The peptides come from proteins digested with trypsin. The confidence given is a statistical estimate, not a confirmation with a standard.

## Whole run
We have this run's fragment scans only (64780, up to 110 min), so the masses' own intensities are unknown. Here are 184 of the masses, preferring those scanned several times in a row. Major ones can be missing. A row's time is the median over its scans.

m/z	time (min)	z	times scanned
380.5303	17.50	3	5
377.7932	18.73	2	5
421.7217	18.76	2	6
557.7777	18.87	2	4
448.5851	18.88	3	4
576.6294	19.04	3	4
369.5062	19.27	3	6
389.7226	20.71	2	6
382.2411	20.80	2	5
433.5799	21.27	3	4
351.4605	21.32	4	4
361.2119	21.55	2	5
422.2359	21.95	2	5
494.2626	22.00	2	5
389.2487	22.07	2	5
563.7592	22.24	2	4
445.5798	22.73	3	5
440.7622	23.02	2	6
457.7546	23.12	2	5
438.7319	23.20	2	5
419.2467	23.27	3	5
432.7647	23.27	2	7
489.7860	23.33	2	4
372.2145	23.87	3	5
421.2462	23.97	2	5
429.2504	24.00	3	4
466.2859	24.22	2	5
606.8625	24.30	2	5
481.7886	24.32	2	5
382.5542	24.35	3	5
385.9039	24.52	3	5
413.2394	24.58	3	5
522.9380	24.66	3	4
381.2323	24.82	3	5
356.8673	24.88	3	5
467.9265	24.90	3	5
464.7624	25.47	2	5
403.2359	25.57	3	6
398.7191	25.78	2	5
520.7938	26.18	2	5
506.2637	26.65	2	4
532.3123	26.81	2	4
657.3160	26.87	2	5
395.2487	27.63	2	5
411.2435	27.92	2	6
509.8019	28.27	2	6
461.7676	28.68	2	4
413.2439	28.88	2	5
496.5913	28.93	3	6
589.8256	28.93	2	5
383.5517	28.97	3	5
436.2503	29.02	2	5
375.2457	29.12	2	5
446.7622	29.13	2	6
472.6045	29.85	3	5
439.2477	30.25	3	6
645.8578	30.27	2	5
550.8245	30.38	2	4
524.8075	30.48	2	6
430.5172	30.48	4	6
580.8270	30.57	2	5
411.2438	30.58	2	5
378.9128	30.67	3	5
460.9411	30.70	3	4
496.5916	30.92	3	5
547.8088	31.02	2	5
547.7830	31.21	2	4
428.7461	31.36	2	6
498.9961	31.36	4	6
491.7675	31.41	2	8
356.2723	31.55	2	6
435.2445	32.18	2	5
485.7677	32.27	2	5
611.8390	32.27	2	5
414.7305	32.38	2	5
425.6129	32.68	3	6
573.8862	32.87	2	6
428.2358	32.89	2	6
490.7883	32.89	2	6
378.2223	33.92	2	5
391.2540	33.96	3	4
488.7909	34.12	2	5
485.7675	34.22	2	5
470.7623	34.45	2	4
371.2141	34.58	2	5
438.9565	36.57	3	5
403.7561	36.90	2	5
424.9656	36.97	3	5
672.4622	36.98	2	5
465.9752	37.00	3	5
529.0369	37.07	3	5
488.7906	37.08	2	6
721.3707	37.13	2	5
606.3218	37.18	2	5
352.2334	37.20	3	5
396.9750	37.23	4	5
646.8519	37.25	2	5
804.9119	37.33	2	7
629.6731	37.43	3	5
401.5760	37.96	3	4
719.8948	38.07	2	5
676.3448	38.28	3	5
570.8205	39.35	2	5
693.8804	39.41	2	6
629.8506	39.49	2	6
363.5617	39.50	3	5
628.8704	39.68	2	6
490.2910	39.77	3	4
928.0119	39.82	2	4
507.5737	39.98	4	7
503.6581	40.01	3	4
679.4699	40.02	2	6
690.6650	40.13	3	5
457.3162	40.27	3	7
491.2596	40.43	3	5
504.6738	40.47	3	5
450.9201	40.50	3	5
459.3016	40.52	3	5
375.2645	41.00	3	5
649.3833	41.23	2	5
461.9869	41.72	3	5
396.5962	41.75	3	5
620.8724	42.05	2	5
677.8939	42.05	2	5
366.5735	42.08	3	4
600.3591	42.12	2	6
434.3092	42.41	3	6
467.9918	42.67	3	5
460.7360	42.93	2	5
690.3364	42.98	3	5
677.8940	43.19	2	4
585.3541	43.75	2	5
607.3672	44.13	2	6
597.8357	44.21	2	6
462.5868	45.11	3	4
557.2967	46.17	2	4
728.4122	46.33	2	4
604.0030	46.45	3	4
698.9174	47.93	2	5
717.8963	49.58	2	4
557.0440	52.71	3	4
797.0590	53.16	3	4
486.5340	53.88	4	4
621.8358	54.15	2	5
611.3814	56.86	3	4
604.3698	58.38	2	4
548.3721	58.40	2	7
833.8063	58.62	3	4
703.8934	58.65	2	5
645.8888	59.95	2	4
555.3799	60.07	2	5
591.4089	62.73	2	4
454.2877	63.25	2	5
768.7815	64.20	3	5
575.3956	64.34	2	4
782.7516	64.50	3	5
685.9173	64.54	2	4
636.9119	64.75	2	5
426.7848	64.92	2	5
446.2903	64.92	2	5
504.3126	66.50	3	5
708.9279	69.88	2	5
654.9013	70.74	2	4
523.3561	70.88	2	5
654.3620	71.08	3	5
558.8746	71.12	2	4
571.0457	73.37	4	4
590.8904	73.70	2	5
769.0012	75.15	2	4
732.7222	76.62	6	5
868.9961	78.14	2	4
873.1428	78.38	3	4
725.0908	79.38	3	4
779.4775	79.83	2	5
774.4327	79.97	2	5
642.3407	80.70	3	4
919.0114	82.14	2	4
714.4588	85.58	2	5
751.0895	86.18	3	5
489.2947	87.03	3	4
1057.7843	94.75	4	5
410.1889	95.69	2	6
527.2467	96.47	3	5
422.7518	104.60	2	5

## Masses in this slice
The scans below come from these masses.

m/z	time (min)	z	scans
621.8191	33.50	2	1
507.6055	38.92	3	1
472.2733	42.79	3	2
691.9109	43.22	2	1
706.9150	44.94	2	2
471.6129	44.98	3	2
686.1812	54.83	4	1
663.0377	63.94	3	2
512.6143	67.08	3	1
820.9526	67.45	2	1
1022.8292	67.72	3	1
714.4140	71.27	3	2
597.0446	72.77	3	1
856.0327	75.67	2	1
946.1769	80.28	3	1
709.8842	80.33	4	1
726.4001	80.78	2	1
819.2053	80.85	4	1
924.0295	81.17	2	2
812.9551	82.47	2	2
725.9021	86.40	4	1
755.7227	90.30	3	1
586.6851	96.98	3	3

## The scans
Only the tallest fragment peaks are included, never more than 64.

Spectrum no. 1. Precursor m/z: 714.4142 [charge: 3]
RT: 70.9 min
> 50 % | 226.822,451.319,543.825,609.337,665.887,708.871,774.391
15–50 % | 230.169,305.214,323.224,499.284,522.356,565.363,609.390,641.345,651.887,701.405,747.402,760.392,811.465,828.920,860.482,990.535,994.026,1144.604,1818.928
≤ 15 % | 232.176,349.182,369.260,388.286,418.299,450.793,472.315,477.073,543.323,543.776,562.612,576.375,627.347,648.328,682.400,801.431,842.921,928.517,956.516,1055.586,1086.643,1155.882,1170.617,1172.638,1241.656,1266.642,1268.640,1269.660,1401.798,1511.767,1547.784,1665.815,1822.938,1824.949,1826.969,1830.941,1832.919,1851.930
Candidate: (tmtpro)-K(tmtpro)YADMLAMSAK(tmtpro) (firm)
Explained peaks: 543.825 (b(4)++), 665.887 (b(6)++), 451.319 (y(1)), 701.405 (b(7)++), 811.465 (y(5)), 609.390 (y(3)), 522.356 (y(2)), 305.214 (intact tag), 1055.586 (y(7)), 1170.617 (y(8)), 801.431 (b(9)-H2O++), 1086.643 (b(4)), 1241.656 (y(9)), 369.260 (b(1)++), 1401.798 (b(7)), 450.793 (b(2)++)

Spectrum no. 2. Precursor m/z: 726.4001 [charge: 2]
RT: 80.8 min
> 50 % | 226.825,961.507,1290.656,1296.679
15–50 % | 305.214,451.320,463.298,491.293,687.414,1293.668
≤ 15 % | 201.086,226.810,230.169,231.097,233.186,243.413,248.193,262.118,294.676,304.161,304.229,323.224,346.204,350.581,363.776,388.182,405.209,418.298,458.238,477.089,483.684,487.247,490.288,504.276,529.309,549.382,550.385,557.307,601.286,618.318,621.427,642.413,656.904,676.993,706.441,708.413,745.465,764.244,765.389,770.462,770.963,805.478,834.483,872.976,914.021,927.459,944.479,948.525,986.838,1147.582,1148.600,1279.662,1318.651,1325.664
Candidate: (tmtpro)-WPVFNVTER (firm)
Explained peaks: 961.507 (y(8)), 491.293 (b(1)), 463.298 (a(1)), 305.214 (intact tag), 687.414 (b(3)), 458.238 (PVFN internal), 948.525 (b(5)), 557.307 (PVFNV internal), 834.483 (b(4)), 944.479 (y(8)-NH3), 405.209 (y(3)), 618.318 (y(5)), 388.182 (y(3)-NH3), 765.389 (y(6)), 304.161 (y(2)), 504.276 (y(4)), 487.247 (y(4)-NH3)

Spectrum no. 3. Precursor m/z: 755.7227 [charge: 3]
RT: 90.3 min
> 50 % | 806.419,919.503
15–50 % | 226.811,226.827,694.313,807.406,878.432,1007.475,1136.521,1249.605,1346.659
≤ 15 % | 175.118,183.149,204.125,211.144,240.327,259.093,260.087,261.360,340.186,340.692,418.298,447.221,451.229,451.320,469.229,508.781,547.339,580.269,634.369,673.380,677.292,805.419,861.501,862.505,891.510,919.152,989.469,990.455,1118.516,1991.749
Candidate: (tmtpro)-LESGDLPLEEALNEFER (firm)
Explained peaks: 806.419 (b(5)), 919.503 (b(6)), 1136.521 (y(9)), 878.432 (y(7)), 807.406 (y(6)), 694.313 (y(5)), 1007.475 (y(8)), 1346.659 (y(11)), 1249.605 (y(10)), 340.186 (PLE internal), 547.339 (b(2)), 211.144 (LP internal), 418.298 (b(1)), 183.149 (LP-CO internal), 469.229 (PLEE internal), 451.229 (y(3)), 891.510 (a(6)), 1118.516 (y(9)-H2O), 175.118 (y(1)), 259.093 (EE internal), 580.269 (y(4)), 677.292 (y(5)-NH3), 990.455 (y(8)-NH3), 634.369 (b(3)), 989.469 (y(8)-H2O), 260.087 (SGD internal), 673.380 (b(4)-H2O)

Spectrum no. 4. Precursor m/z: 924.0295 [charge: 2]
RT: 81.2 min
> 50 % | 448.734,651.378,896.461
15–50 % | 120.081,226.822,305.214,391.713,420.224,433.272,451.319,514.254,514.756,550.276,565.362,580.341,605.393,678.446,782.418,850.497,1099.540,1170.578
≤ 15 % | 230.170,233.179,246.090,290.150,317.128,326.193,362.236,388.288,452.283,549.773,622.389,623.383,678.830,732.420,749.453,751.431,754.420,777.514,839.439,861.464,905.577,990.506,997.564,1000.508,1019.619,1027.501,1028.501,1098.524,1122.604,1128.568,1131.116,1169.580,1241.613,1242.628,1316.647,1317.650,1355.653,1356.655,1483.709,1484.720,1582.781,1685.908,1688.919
Candidate: (tmtpro)-FVAEVFTGSPGK(tmtpro) (good)
Explained peaks: 451.319 (y(1)), 120.081 (imm F), 605.393 (y(3)), 850.497 (b(5)), 305.214 (intact tag), 751.431 (b(4)), 997.564 (b(6)), 452.283 (b(1)), 732.420 (y(5)-NH3), 749.453 (y(5)), 622.389 (b(3))

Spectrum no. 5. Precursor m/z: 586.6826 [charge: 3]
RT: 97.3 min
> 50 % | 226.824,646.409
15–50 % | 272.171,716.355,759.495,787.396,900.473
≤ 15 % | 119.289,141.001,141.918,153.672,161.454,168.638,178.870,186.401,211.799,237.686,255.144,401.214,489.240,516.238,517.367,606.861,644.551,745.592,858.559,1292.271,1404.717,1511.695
Candidate: (tmtpro)-VLEIVLASLDEPR (firm)
Explained peaks: 646.409 (b(3)), 759.495 (b(4)), 900.473 (y(8)), 716.355 (y(6)), 272.171 (y(2)), 787.396 (y(7)), 858.559 (b(5)), 401.214 (y(3)), 516.238 (y(4)), 517.367 (b(2)), 255.144 (y(2)-NH3)

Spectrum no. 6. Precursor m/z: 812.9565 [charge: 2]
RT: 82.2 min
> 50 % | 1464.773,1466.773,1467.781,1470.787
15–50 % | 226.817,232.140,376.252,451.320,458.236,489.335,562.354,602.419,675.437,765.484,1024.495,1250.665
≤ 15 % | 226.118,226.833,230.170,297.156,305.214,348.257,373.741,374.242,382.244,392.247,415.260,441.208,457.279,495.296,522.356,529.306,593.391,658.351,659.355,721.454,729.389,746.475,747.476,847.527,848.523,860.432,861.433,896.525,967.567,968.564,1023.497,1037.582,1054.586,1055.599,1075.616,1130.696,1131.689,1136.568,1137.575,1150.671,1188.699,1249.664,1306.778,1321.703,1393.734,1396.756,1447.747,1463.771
Candidate: (tmtpro)-ALIYMASLPEGR (firm)
Explained peaks: 376.252 (b(1)), 489.335 (b(2)), 602.419 (b(3)), 232.140 (y(2)), 765.484 (b(4)), 458.236 (y(4)), 441.208 (y(4)-NH3), 747.476 (b(4)-H2O), 1023.497 (y(9)), 305.214 (intact tag), 896.525 (b(5)), 348.257 (a(1)), 1136.568 (y(10)), 1249.664 (y(11)), 968.564 (b(6) M+1), 860.432 (y(8)), 967.567 (b(6)), 729.389 (y(7)), 1054.586 (b(7)), 658.351 (y(6))
Likely also present: (tmtpro)-SVAIATTGSLVPQALQAAK(tmtpro)/3 at m/z 812.15, with 451.320 (y(1)), 522.356 (y(2)), 562.354 (b(3)), 593.391 (y(3)), 675.437 (b(4)), 721.454 (y(4)), 746.475 (b(5)), 847.527 (b(6))

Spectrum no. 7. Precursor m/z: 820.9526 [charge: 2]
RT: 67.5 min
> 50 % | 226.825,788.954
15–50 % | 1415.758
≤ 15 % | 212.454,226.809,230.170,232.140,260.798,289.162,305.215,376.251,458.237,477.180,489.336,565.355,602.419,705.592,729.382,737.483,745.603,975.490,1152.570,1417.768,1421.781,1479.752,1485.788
Relative to scan 6, the neutral mass is about 15.99 Da heavier. Recurring here: scan 6's b(1), b(2), b(3), y(2), y(4) and y(7). Shifted by that mass: scan 6's y(10) to 1152.570.
Candidate: (tmtpro)-ALIYM(ox)ASLPEGR (good)
Explained peaks: 788.954 (precursor-CH4SO++), 376.251 (b(1)), 489.336 (b(2)), 602.419 (b(3)), 458.237 (y(4)), 975.490 (y(9)-CH4SO), 305.215 (intact tag), 729.382 (y(7)), 1152.570 (y(10)), 232.140 (y(2))

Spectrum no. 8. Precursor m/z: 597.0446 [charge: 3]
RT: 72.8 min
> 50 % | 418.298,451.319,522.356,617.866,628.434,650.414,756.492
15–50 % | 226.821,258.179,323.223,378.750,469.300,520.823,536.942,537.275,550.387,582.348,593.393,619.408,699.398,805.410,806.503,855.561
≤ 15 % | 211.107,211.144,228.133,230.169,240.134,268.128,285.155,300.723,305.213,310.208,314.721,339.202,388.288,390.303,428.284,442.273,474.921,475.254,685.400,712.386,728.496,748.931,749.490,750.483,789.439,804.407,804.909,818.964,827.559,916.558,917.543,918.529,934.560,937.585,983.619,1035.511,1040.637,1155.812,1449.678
Candidate: (tmtpro)-LPIQVQGVGAAK(tmtpro) (firm)
Explained peaks: 418.298 (b(1)), 451.319 (y(1)), 756.492 (b(4)), 650.414 (y(4)), 628.434 (b(3)), 522.356 (y(2)), 855.561 (b(5)), 806.503 (y(6)), 593.393 (y(3)), 305.213 (intact tag), 285.155 (VQG internal), 339.202 (PIQ internal), 228.133 (QV internal), 390.303 (a(1)), 749.490 (y(5)), 1040.637 (b(7)), 728.496 (a(4)), 934.560 (y(7)), 917.543 (y(7)-NH3), 983.619 (b(6)), 211.144 (PI internal)

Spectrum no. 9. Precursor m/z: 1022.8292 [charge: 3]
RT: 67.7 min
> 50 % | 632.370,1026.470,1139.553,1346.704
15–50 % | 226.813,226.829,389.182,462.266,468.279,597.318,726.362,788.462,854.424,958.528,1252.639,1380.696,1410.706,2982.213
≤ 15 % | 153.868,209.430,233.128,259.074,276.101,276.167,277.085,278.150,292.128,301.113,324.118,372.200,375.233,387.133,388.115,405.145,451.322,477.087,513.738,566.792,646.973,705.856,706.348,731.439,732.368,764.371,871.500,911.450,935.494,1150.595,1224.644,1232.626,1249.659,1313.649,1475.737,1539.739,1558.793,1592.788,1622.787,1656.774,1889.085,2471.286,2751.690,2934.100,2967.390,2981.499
Candidate: (tmtpro)-YEEQGDLIQM(ox)EPYQSM(ox)GVGISVTR (firm)
Explained peaks: 1026.470 (b(6)), 1139.553 (b(7)), 632.370 (y(6)), 1346.704 (y(13)-CH4SO), 1252.639 (b(8)), 1410.706 (y(13)), 462.266 (y(4)), 788.462 (y(8)), 726.362 (b(3)), 597.318 (b(2)), 958.528 (y(10)-CH4SO), 1380.696 (b(9)), 854.424 (b(4)), 468.279 (b(1)), 389.182 (IQM(ox) internal), 1656.774 (b(11)), 259.074 (M(ox)E-H2O internal), 566.792 (y(11)-H2O++), 1539.739 (y(14)), 871.500 (y(9)-CH4SO), 277.085 (M(ox)E internal), 387.133 (QM(ox)E-H2O internal), 705.856 (y(13)++), 276.167 (y(2)), 276.101 (QM(ox) internal), 1313.649 (y(12)), 1224.644 (a(8)), 375.233 (y(3)), 911.450 (b(5)), 405.145 (QM(ox)E internal), 301.113 (QGD internal), 935.494 (y(9)), 1622.787 (y(15)-CH4SO), 1249.659 (y(12)-CH4SO), 1150.595 (y(11)), 292.128 (YQ internal), 731.439 (y(7))

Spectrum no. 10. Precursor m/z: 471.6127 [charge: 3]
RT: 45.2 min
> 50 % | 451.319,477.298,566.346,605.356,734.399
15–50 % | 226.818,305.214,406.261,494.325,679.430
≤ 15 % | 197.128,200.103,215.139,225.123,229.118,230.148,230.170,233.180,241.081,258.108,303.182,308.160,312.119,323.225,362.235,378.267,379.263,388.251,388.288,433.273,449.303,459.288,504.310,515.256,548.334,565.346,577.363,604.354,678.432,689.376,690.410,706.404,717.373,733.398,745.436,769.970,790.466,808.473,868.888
Candidate: (tmtpro)-TAQELDK(tmtpro) (firm)
Explained peaks: 566.346 (y(2)), 477.298 (b(2)), 605.356 (b(3)), 734.399 (b(4)), 451.319 (y(1)), 406.261 (b(1)), 679.430 (y(3)), 305.214 (intact tag), 706.404 (a(4)), 577.363 (a(3)), 717.373 (b(4)-NH3), 459.288 (b(2)-H2O), 449.303 (a(2)), 808.473 (y(4)), 548.334 (y(2)-H2O), 378.267 (a(1)), 229.118 (LD internal), 258.108 (QE internal), 790.466 (y(4)-H2O), 200.103 (AQ internal)

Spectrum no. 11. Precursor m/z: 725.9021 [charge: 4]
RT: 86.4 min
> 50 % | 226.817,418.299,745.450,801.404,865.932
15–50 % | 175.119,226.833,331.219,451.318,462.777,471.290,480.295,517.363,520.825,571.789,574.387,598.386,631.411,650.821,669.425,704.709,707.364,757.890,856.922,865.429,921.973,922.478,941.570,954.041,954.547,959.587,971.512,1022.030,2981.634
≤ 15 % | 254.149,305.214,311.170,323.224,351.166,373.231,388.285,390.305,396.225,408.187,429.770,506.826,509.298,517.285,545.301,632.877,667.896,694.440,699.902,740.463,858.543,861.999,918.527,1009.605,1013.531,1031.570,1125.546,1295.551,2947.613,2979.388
Candidate: (tmtpro)-IVGGNLTVLQSTLGTPWQVDADRR (firm)
Explained peaks: 745.450 (b(5)), 865.932 (y(15)++ M+1), 801.404 (y(14)++), 418.299 (b(1)), 922.478 (y(16)++ M+1), 331.219 (y(2)), 865.429 (y(15)++), 517.363 (b(2)), 941.570 (b(7)-H2O), 856.922 (y(15)-NH3++), 650.821 (y(11)++), 571.789 (y(9)++), 921.973 (y(16)++), 175.119 (y(1)), 971.512 (y(17)++), 707.364 (y(12)++), 631.411 (b(4)), 757.890 (y(13)++), 1022.030 (y(18)++), 574.387 (b(3)), 959.587 (b(7)), 1125.546 (y(9)-NH3), 305.214 (intact tag), 858.543 (b(6)), 517.285 (y(4)), 1013.531 (y(18)-NH3++), 390.305 (a(1))

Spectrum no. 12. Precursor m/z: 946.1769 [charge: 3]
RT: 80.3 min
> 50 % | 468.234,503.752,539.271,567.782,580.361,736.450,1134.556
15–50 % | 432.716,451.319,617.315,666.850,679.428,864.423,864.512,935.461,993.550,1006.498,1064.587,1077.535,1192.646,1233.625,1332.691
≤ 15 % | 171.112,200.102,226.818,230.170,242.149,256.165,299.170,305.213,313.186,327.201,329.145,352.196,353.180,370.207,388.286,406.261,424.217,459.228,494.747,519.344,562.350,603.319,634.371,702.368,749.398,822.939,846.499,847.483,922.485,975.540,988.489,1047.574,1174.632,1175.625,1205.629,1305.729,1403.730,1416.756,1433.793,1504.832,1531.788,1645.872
Candidate: (tmtpro)-TLDDDAAAGVVAQLQAEQGVEK(tmtpro) (firm)
Explained peaks: 736.450 (y(4)), 580.361 (y(2)), 1134.556 (b(9)), 451.319 (y(1)), 1233.625 (b(10)), 1006.498 (b(7)), 935.461 (b(6)), 864.423 (b(5)), 1064.587 (y(7)), 1077.535 (b(8)), 993.550 (y(6)), 1332.691 (b(11)), 864.512 (y(5)), 1192.646 (y(8)), 679.428 (y(3)), 847.483 (y(5)-NH3), 299.170 (VAQ internal), 200.102 (AQ internal), 1403.730 (b(12)), 634.371 (b(3)), 1175.625 (y(8)-NH3), 1305.729 (y(9)), 749.398 (b(4)), 562.350 (y(2)-H2O), 519.344 (b(2)), 242.149 (QL internal), 305.213 (intact tag), 313.186 (AQL internal), 406.261 (b(1)), 1531.788 (b(13)), 975.540 (y(6)-H2O), 1205.629 (a(10)), 329.145 (QAE internal), 1174.632 (y(8)-H2O), 327.201 (AGVV internal), 846.499 (y(5)-H2O), 1504.832 (y(11)), 256.165 (GVV internal), 370.207 (QLQ internal), 988.489 (b(7)-H2O), 1433.793 (y(10)), 1416.756 (y(10)-NH3), 171.112 (VA internal)

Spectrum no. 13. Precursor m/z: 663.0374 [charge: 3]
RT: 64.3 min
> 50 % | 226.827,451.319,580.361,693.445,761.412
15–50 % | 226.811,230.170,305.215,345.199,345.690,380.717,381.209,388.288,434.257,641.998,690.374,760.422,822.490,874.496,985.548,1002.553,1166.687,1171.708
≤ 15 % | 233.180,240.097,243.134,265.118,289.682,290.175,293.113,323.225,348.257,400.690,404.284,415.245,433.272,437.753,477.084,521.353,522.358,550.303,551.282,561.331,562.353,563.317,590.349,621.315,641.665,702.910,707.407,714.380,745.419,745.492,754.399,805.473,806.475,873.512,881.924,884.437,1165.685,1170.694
Candidate: (tmtpro)-QQQ(deam)ALQYELEK(tmtpro) (good); else (tmtpro)-Q(deam)QQALQYELEK(tmtpro) (speculative)
The doubt is over which residue is modified.
Explained peaks (top candidate): 451.319 (y(1)), 580.361 (y(2)), 761.412 (b(4)), 693.445 (y(3)), 874.496 (b(5)), 690.374 (b(3)), 1002.553 (b(6)), 305.215 (intact tag), 985.548 (y(5)), 822.490 (y(4)), 562.353 (y(2)-H2O), 433.272 (b(1)), 561.331 (b(2))

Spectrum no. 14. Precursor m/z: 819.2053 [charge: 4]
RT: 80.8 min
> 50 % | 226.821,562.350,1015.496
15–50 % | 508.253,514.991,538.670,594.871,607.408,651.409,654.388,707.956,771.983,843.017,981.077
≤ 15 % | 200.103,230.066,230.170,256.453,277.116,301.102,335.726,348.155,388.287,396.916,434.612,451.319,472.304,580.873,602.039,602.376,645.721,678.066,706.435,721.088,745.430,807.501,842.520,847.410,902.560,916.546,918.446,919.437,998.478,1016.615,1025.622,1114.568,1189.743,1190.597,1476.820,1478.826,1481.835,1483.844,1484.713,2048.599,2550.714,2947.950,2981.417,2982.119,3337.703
Candidate: (tmtpro)-K(tmtpro)LNSHILQAAFEAQVPAGQALGMDR (firm)
Explained peaks: 1015.496 (y(10)), 562.350 (b(10)+++), 538.670 (b(9)+++), 514.991 (b(8)+++), 654.388 (b(12)+++), 594.871 (b(5)++), 651.409 (b(6)++), 843.017 (b(10)++), 508.253 (y(10)++), 771.983 (b(8)++), 707.956 (b(7)++), 981.077 (b(12)++), 807.501 (b(9)++), 847.410 (y(8)), 396.916 (b(5)+++), 472.304 (b(7)+++), 1114.568 (y(11)), 434.612 (b(6)+++), 200.103 (QA internal), 1483.844 (b(23)-H2O++), 916.546 (b(11)++), 678.066 (b(13)+++), 277.116 (FE internal), 918.446 (y(9)), 348.155 (AFE internal), 998.478 (y(10)-NH3)

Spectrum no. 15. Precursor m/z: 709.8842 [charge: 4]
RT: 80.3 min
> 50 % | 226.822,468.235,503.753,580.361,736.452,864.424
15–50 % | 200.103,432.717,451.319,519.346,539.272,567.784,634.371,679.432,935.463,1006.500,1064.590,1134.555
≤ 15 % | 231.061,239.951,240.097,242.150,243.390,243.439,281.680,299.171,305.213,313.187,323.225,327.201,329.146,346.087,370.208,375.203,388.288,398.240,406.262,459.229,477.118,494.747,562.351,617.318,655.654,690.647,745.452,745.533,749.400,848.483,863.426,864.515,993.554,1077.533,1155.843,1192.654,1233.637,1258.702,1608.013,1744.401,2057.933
Same neutral mass as scan 12, in a different charge state and at about the same time. Shared peaks include that scan's y(1), y(2), y(3), y(4), y(5), y(6), y(7) and y(8).
Candidate: (tmtpro)-TLDDDAAAGVVAQLQAEQGVEK(tmtpro) (firm)
Explained peaks: 580.361 (y(2)), 864.424 (b(5)), 736.452 (y(4)), 451.319 (y(1)), 935.463 (b(6)), 1134.555 (b(9)), 519.346 (b(2)), 1006.500 (b(7)), 634.371 (b(3)), 679.432 (y(3)), 1064.590 (y(7)), 200.103 (AQ internal), 406.262 (b(1)), 299.171 (VAQ internal), 562.351 (y(2)-H2O), 749.400 (b(4)), 231.061 (DD internal), 864.515 (y(5)), 1077.533 (b(8)), 313.187 (AQL internal), 346.087 (DDD internal), 242.150 (QL internal), 993.554 (y(6)), 329.146 (QAE internal), 1233.637 (b(10)), 327.201 (AGVV internal), 305.213 (intact tag), 398.240 (VVAQ internal), 370.208 (QLQ internal), 1192.654 (y(8)), 281.680 (y(2)-H2O++)

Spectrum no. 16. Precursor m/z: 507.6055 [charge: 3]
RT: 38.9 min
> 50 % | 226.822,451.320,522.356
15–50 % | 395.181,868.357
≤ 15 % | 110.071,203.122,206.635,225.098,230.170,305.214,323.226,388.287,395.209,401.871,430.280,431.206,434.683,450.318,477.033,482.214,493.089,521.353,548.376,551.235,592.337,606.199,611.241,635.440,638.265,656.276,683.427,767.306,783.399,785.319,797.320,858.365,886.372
Candidate: AWHSSSETIAK(tmtpro) (firm)
Explained peaks: 522.356 (y(2)), 451.320 (y(1)), 868.357 (b(8)-H2O), 395.181 (b(3)), 785.319 (b(7)), 886.372 (b(8)), 110.071 (imm H), 482.214 (b(4)), 638.265 (b(6)-H2O), 551.235 (b(5)-H2O), 305.214 (intact tag), 225.098 (HS internal), 767.306 (b(7)-H2O), 656.276 (b(6)), 635.440 (y(3)), 434.683 (b(8)-H2O++)

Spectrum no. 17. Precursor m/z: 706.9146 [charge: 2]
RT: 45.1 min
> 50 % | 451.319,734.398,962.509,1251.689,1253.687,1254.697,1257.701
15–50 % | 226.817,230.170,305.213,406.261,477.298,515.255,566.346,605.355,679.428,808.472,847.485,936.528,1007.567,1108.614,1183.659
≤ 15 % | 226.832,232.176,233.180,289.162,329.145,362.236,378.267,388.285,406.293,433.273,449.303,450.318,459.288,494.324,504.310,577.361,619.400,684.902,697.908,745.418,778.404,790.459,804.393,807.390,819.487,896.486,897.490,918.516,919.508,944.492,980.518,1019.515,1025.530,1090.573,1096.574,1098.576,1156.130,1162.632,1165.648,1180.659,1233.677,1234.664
The same neutral mass as scan 10, at another charge and at about the same time. Recurring here: scan 10's b(1), b(2), b(3), b(4), y(1), y(2), y(3) and y(4).
Candidate: (tmtpro)-TAQELDK(tmtpro) (firm)
Explained peaks: 451.319 (y(1)), 962.509 (b(6)), 734.398 (b(4)), 406.261 (b(1)), 566.346 (y(2)), 679.428 (y(3)), 605.355 (b(3)), 808.472 (y(4)), 1007.567 (y(6)), 847.485 (b(5)), 477.298 (b(2)), 305.213 (intact tag), 936.528 (y(5)), 697.908 (precursor-H2O++), 577.361 (a(3)), 919.508 (y(5)-NH3), 378.267 (a(1)), 819.487 (a(5)), 459.288 (b(2)-H2O), 449.303 (a(2)), 790.459 (y(4)-H2O), 944.492 (b(6)-H2O), 329.145 (AQE internal), 918.516 (y(5)-H2O)

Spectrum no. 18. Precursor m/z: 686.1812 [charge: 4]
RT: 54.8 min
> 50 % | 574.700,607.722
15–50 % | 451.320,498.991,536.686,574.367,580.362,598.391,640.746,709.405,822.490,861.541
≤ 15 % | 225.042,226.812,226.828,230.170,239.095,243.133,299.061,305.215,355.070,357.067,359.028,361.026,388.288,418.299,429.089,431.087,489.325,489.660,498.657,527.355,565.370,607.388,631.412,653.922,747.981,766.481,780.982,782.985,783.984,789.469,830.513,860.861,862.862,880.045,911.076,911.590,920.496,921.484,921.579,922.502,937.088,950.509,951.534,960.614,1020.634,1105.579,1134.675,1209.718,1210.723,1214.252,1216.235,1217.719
Candidate: (tmtpro)-K(tmtpro)K(tmtpro)TSHINVVLEEK(tmtpro) (firm)
Explained peaks: 574.700 (b(7)+++), 607.722 (b(8)+++), 498.991 (b(5)+++), 822.490 (y(4)), 709.405 (y(3)), 640.746 (b(9)+++), 580.362 (y(2)), 451.320 (y(1)), 536.686 (b(6)+++), 861.541 (b(7)++), 747.981 (b(5)++), 911.076 (b(8)++), 1134.675 (y(7)), 960.614 (b(9)++), 305.215 (intact tag), 1020.634 (y(6)), 243.133 (LE internal)

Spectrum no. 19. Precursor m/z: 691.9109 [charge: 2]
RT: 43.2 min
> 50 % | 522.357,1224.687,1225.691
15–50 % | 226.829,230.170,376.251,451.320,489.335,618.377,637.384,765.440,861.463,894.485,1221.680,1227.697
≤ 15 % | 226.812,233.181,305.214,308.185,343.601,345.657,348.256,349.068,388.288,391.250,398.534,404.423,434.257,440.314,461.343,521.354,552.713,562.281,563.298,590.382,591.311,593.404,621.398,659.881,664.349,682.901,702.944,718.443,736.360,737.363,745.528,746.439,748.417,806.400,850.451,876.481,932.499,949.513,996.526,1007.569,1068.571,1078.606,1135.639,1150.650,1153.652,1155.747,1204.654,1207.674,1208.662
Candidate: (tmtpro)-AIEQDAK(tmtpro) (firm)
Explained peaks: 522.357 (y(2)), 376.251 (b(1)), 861.463 (b(5)), 451.320 (y(1)), 489.335 (b(2)), 618.377 (b(3)), 894.485 (y(5)), 765.440 (y(4)), 637.384 (y(3)), 305.214 (intact tag), 1007.569 (y(6)), 746.439 (b(4)), 348.256 (a(1)), 932.499 (b(6)), 461.343 (a(2)), 876.481 (y(5)-H2O), 682.901 (precursor-H2O++), 748.417 (y(4)-NH3), 590.382 (a(3)), 718.443 (a(4))

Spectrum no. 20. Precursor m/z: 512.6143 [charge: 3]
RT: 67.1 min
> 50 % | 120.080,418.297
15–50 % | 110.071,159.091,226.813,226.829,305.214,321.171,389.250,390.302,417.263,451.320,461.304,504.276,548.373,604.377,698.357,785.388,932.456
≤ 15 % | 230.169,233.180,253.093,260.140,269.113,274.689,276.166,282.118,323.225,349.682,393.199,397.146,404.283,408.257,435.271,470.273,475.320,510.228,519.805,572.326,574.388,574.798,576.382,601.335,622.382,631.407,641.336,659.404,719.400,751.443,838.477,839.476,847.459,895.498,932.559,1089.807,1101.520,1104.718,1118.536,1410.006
Candidate: (tmtpro)-IWFSGHDITR (firm)
Explained peaks: 418.297 (b(1)), 120.080 (imm F), 785.388 (y(7)), 604.377 (b(2)), 504.276 (y(4)), 159.091 (imm W), 389.250 (y(3)), 390.302 (a(1)), 110.071 (imm H), 321.171 (y(5)++), 698.357 (y(6)), 305.214 (intact tag), 932.456 (y(8)), 641.336 (y(5)), 1118.536 (y(9)), 397.146 (SGHD internal), 895.498 (b(5)), 576.382 (a(2)), 349.682 (y(6)++), 393.199 (y(7)++), 253.093 (HD internal), 751.443 (b(3)), 276.166 (y(2)), 282.118 (SGH internal), 838.477 (b(4))

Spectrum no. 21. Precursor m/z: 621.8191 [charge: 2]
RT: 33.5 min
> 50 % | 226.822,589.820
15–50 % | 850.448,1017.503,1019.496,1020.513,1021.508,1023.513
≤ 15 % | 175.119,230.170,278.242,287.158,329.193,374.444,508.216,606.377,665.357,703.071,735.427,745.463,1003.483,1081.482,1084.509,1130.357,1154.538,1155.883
Candidate: (tmtpro)-STIEDM(ox)AR (good)
Explained peaks: 589.820 (precursor-CH4SO++), 850.448 (b(5)), 329.193 (y(3)-CH4SO), 175.119 (y(1)), 606.377 (b(3)), 735.427 (b(4)), 508.216 (y(4))

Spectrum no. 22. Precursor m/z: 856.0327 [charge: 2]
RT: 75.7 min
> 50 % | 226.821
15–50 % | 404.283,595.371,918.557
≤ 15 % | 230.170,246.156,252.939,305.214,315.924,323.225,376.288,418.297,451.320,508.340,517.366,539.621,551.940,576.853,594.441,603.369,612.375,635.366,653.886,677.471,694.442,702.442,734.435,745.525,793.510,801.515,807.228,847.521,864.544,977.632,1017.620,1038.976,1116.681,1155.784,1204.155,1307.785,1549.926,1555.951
Candidate: (tmtpro)-VSGSVIAVVSGK(tmtpro) (firm)
Explained peaks: 595.371 (y(3)), 404.283 (b(1)), 918.557 (b(7)), 734.435 (b(5)), 694.442 (y(4)), 1017.620 (b(8)), 864.544 (y(6)), 847.521 (b(6)), 451.320 (y(1)), 793.510 (y(5)), 635.366 (b(4)), 376.288 (a(1)), 305.214 (intact tag), 508.340 (y(2)), 977.632 (y(7)), 1307.785 (y(11))

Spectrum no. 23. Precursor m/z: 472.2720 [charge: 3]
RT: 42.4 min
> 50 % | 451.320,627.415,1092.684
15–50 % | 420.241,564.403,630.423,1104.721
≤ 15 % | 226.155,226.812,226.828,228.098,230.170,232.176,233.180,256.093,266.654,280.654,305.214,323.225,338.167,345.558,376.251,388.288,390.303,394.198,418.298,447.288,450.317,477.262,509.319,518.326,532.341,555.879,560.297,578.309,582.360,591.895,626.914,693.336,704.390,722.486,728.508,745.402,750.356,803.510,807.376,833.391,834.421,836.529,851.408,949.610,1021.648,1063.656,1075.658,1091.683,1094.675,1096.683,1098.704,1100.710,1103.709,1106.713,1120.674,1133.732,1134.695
Candidate: (tmtpro)-N(deam)GTDGTIK(tmtpro) (firm)
Explained peaks: 451.320 (y(1)), 564.403 (y(2)), 420.241 (b(1)), 750.356 (b(5)), 305.214 (intact tag), 833.391 (b(6)-H2O), 693.336 (b(4)), 477.262 (b(2)), 578.309 (b(3)), 560.297 (b(3)-H2O), 851.408 (b(6))

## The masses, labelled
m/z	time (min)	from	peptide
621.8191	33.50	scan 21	(tmtpro)-STIEDM(ox)AR
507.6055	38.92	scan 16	AWHSSSETIAK(tmtpro)
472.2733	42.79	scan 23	(tmtpro)-N(deam)GTDGTIK(tmtpro)
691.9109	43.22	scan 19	(tmtpro)-AIEQDAK(tmtpro)
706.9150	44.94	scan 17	(tmtpro)-TAQELDK(tmtpro)
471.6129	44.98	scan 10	(tmtpro)-TAQELDK(tmtpro)
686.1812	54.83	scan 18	(tmtpro)-K(tmtpro)K(tmtpro)TSHINVVLEEK(tmtpro)
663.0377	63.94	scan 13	(tmtpro)-QQQ(deam)ALQYELEK(tmtpro) (site uncertain)
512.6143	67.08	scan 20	(tmtpro)-IWFSGHDITR
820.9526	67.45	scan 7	(tmtpro)-ALIYM(ox)ASLPEGR
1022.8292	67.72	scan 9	(tmtpro)-YEEQGDLIQM(ox)EPYQSM(ox)GVGISVTR
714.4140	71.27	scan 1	(tmtpro)-K(tmtpro)YADMLAMSAK(tmtpro)
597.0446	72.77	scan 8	(tmtpro)-LPIQVQGVGAAK(tmtpro)
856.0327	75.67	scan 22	(tmtpro)-VSGSVIAVVSGK(tmtpro)
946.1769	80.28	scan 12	(tmtpro)-TLDDDAAAGVVAQLQAEQGVEK(tmtpro)
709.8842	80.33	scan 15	(tmtpro)-TLDDDAAAGVVAQLQAEQGVEK(tmtpro)
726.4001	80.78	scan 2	(tmtpro)-WPVFNVTER
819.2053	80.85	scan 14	(tmtpro)-K(tmtpro)LNSHILQAAFEAQVPAGQALGMDR
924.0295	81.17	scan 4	(tmtpro)-FVAEVFTGSPGK(tmtpro)
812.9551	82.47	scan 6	(tmtpro)-ALIYMASLPEGR
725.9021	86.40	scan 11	(tmtpro)-IVGGNLTVLQSTLGTPWQVDADRR
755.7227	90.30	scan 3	(tmtpro)-LESGDLPLEEALNEFER
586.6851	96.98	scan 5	(tmtpro)-VLEIVLASLDEPR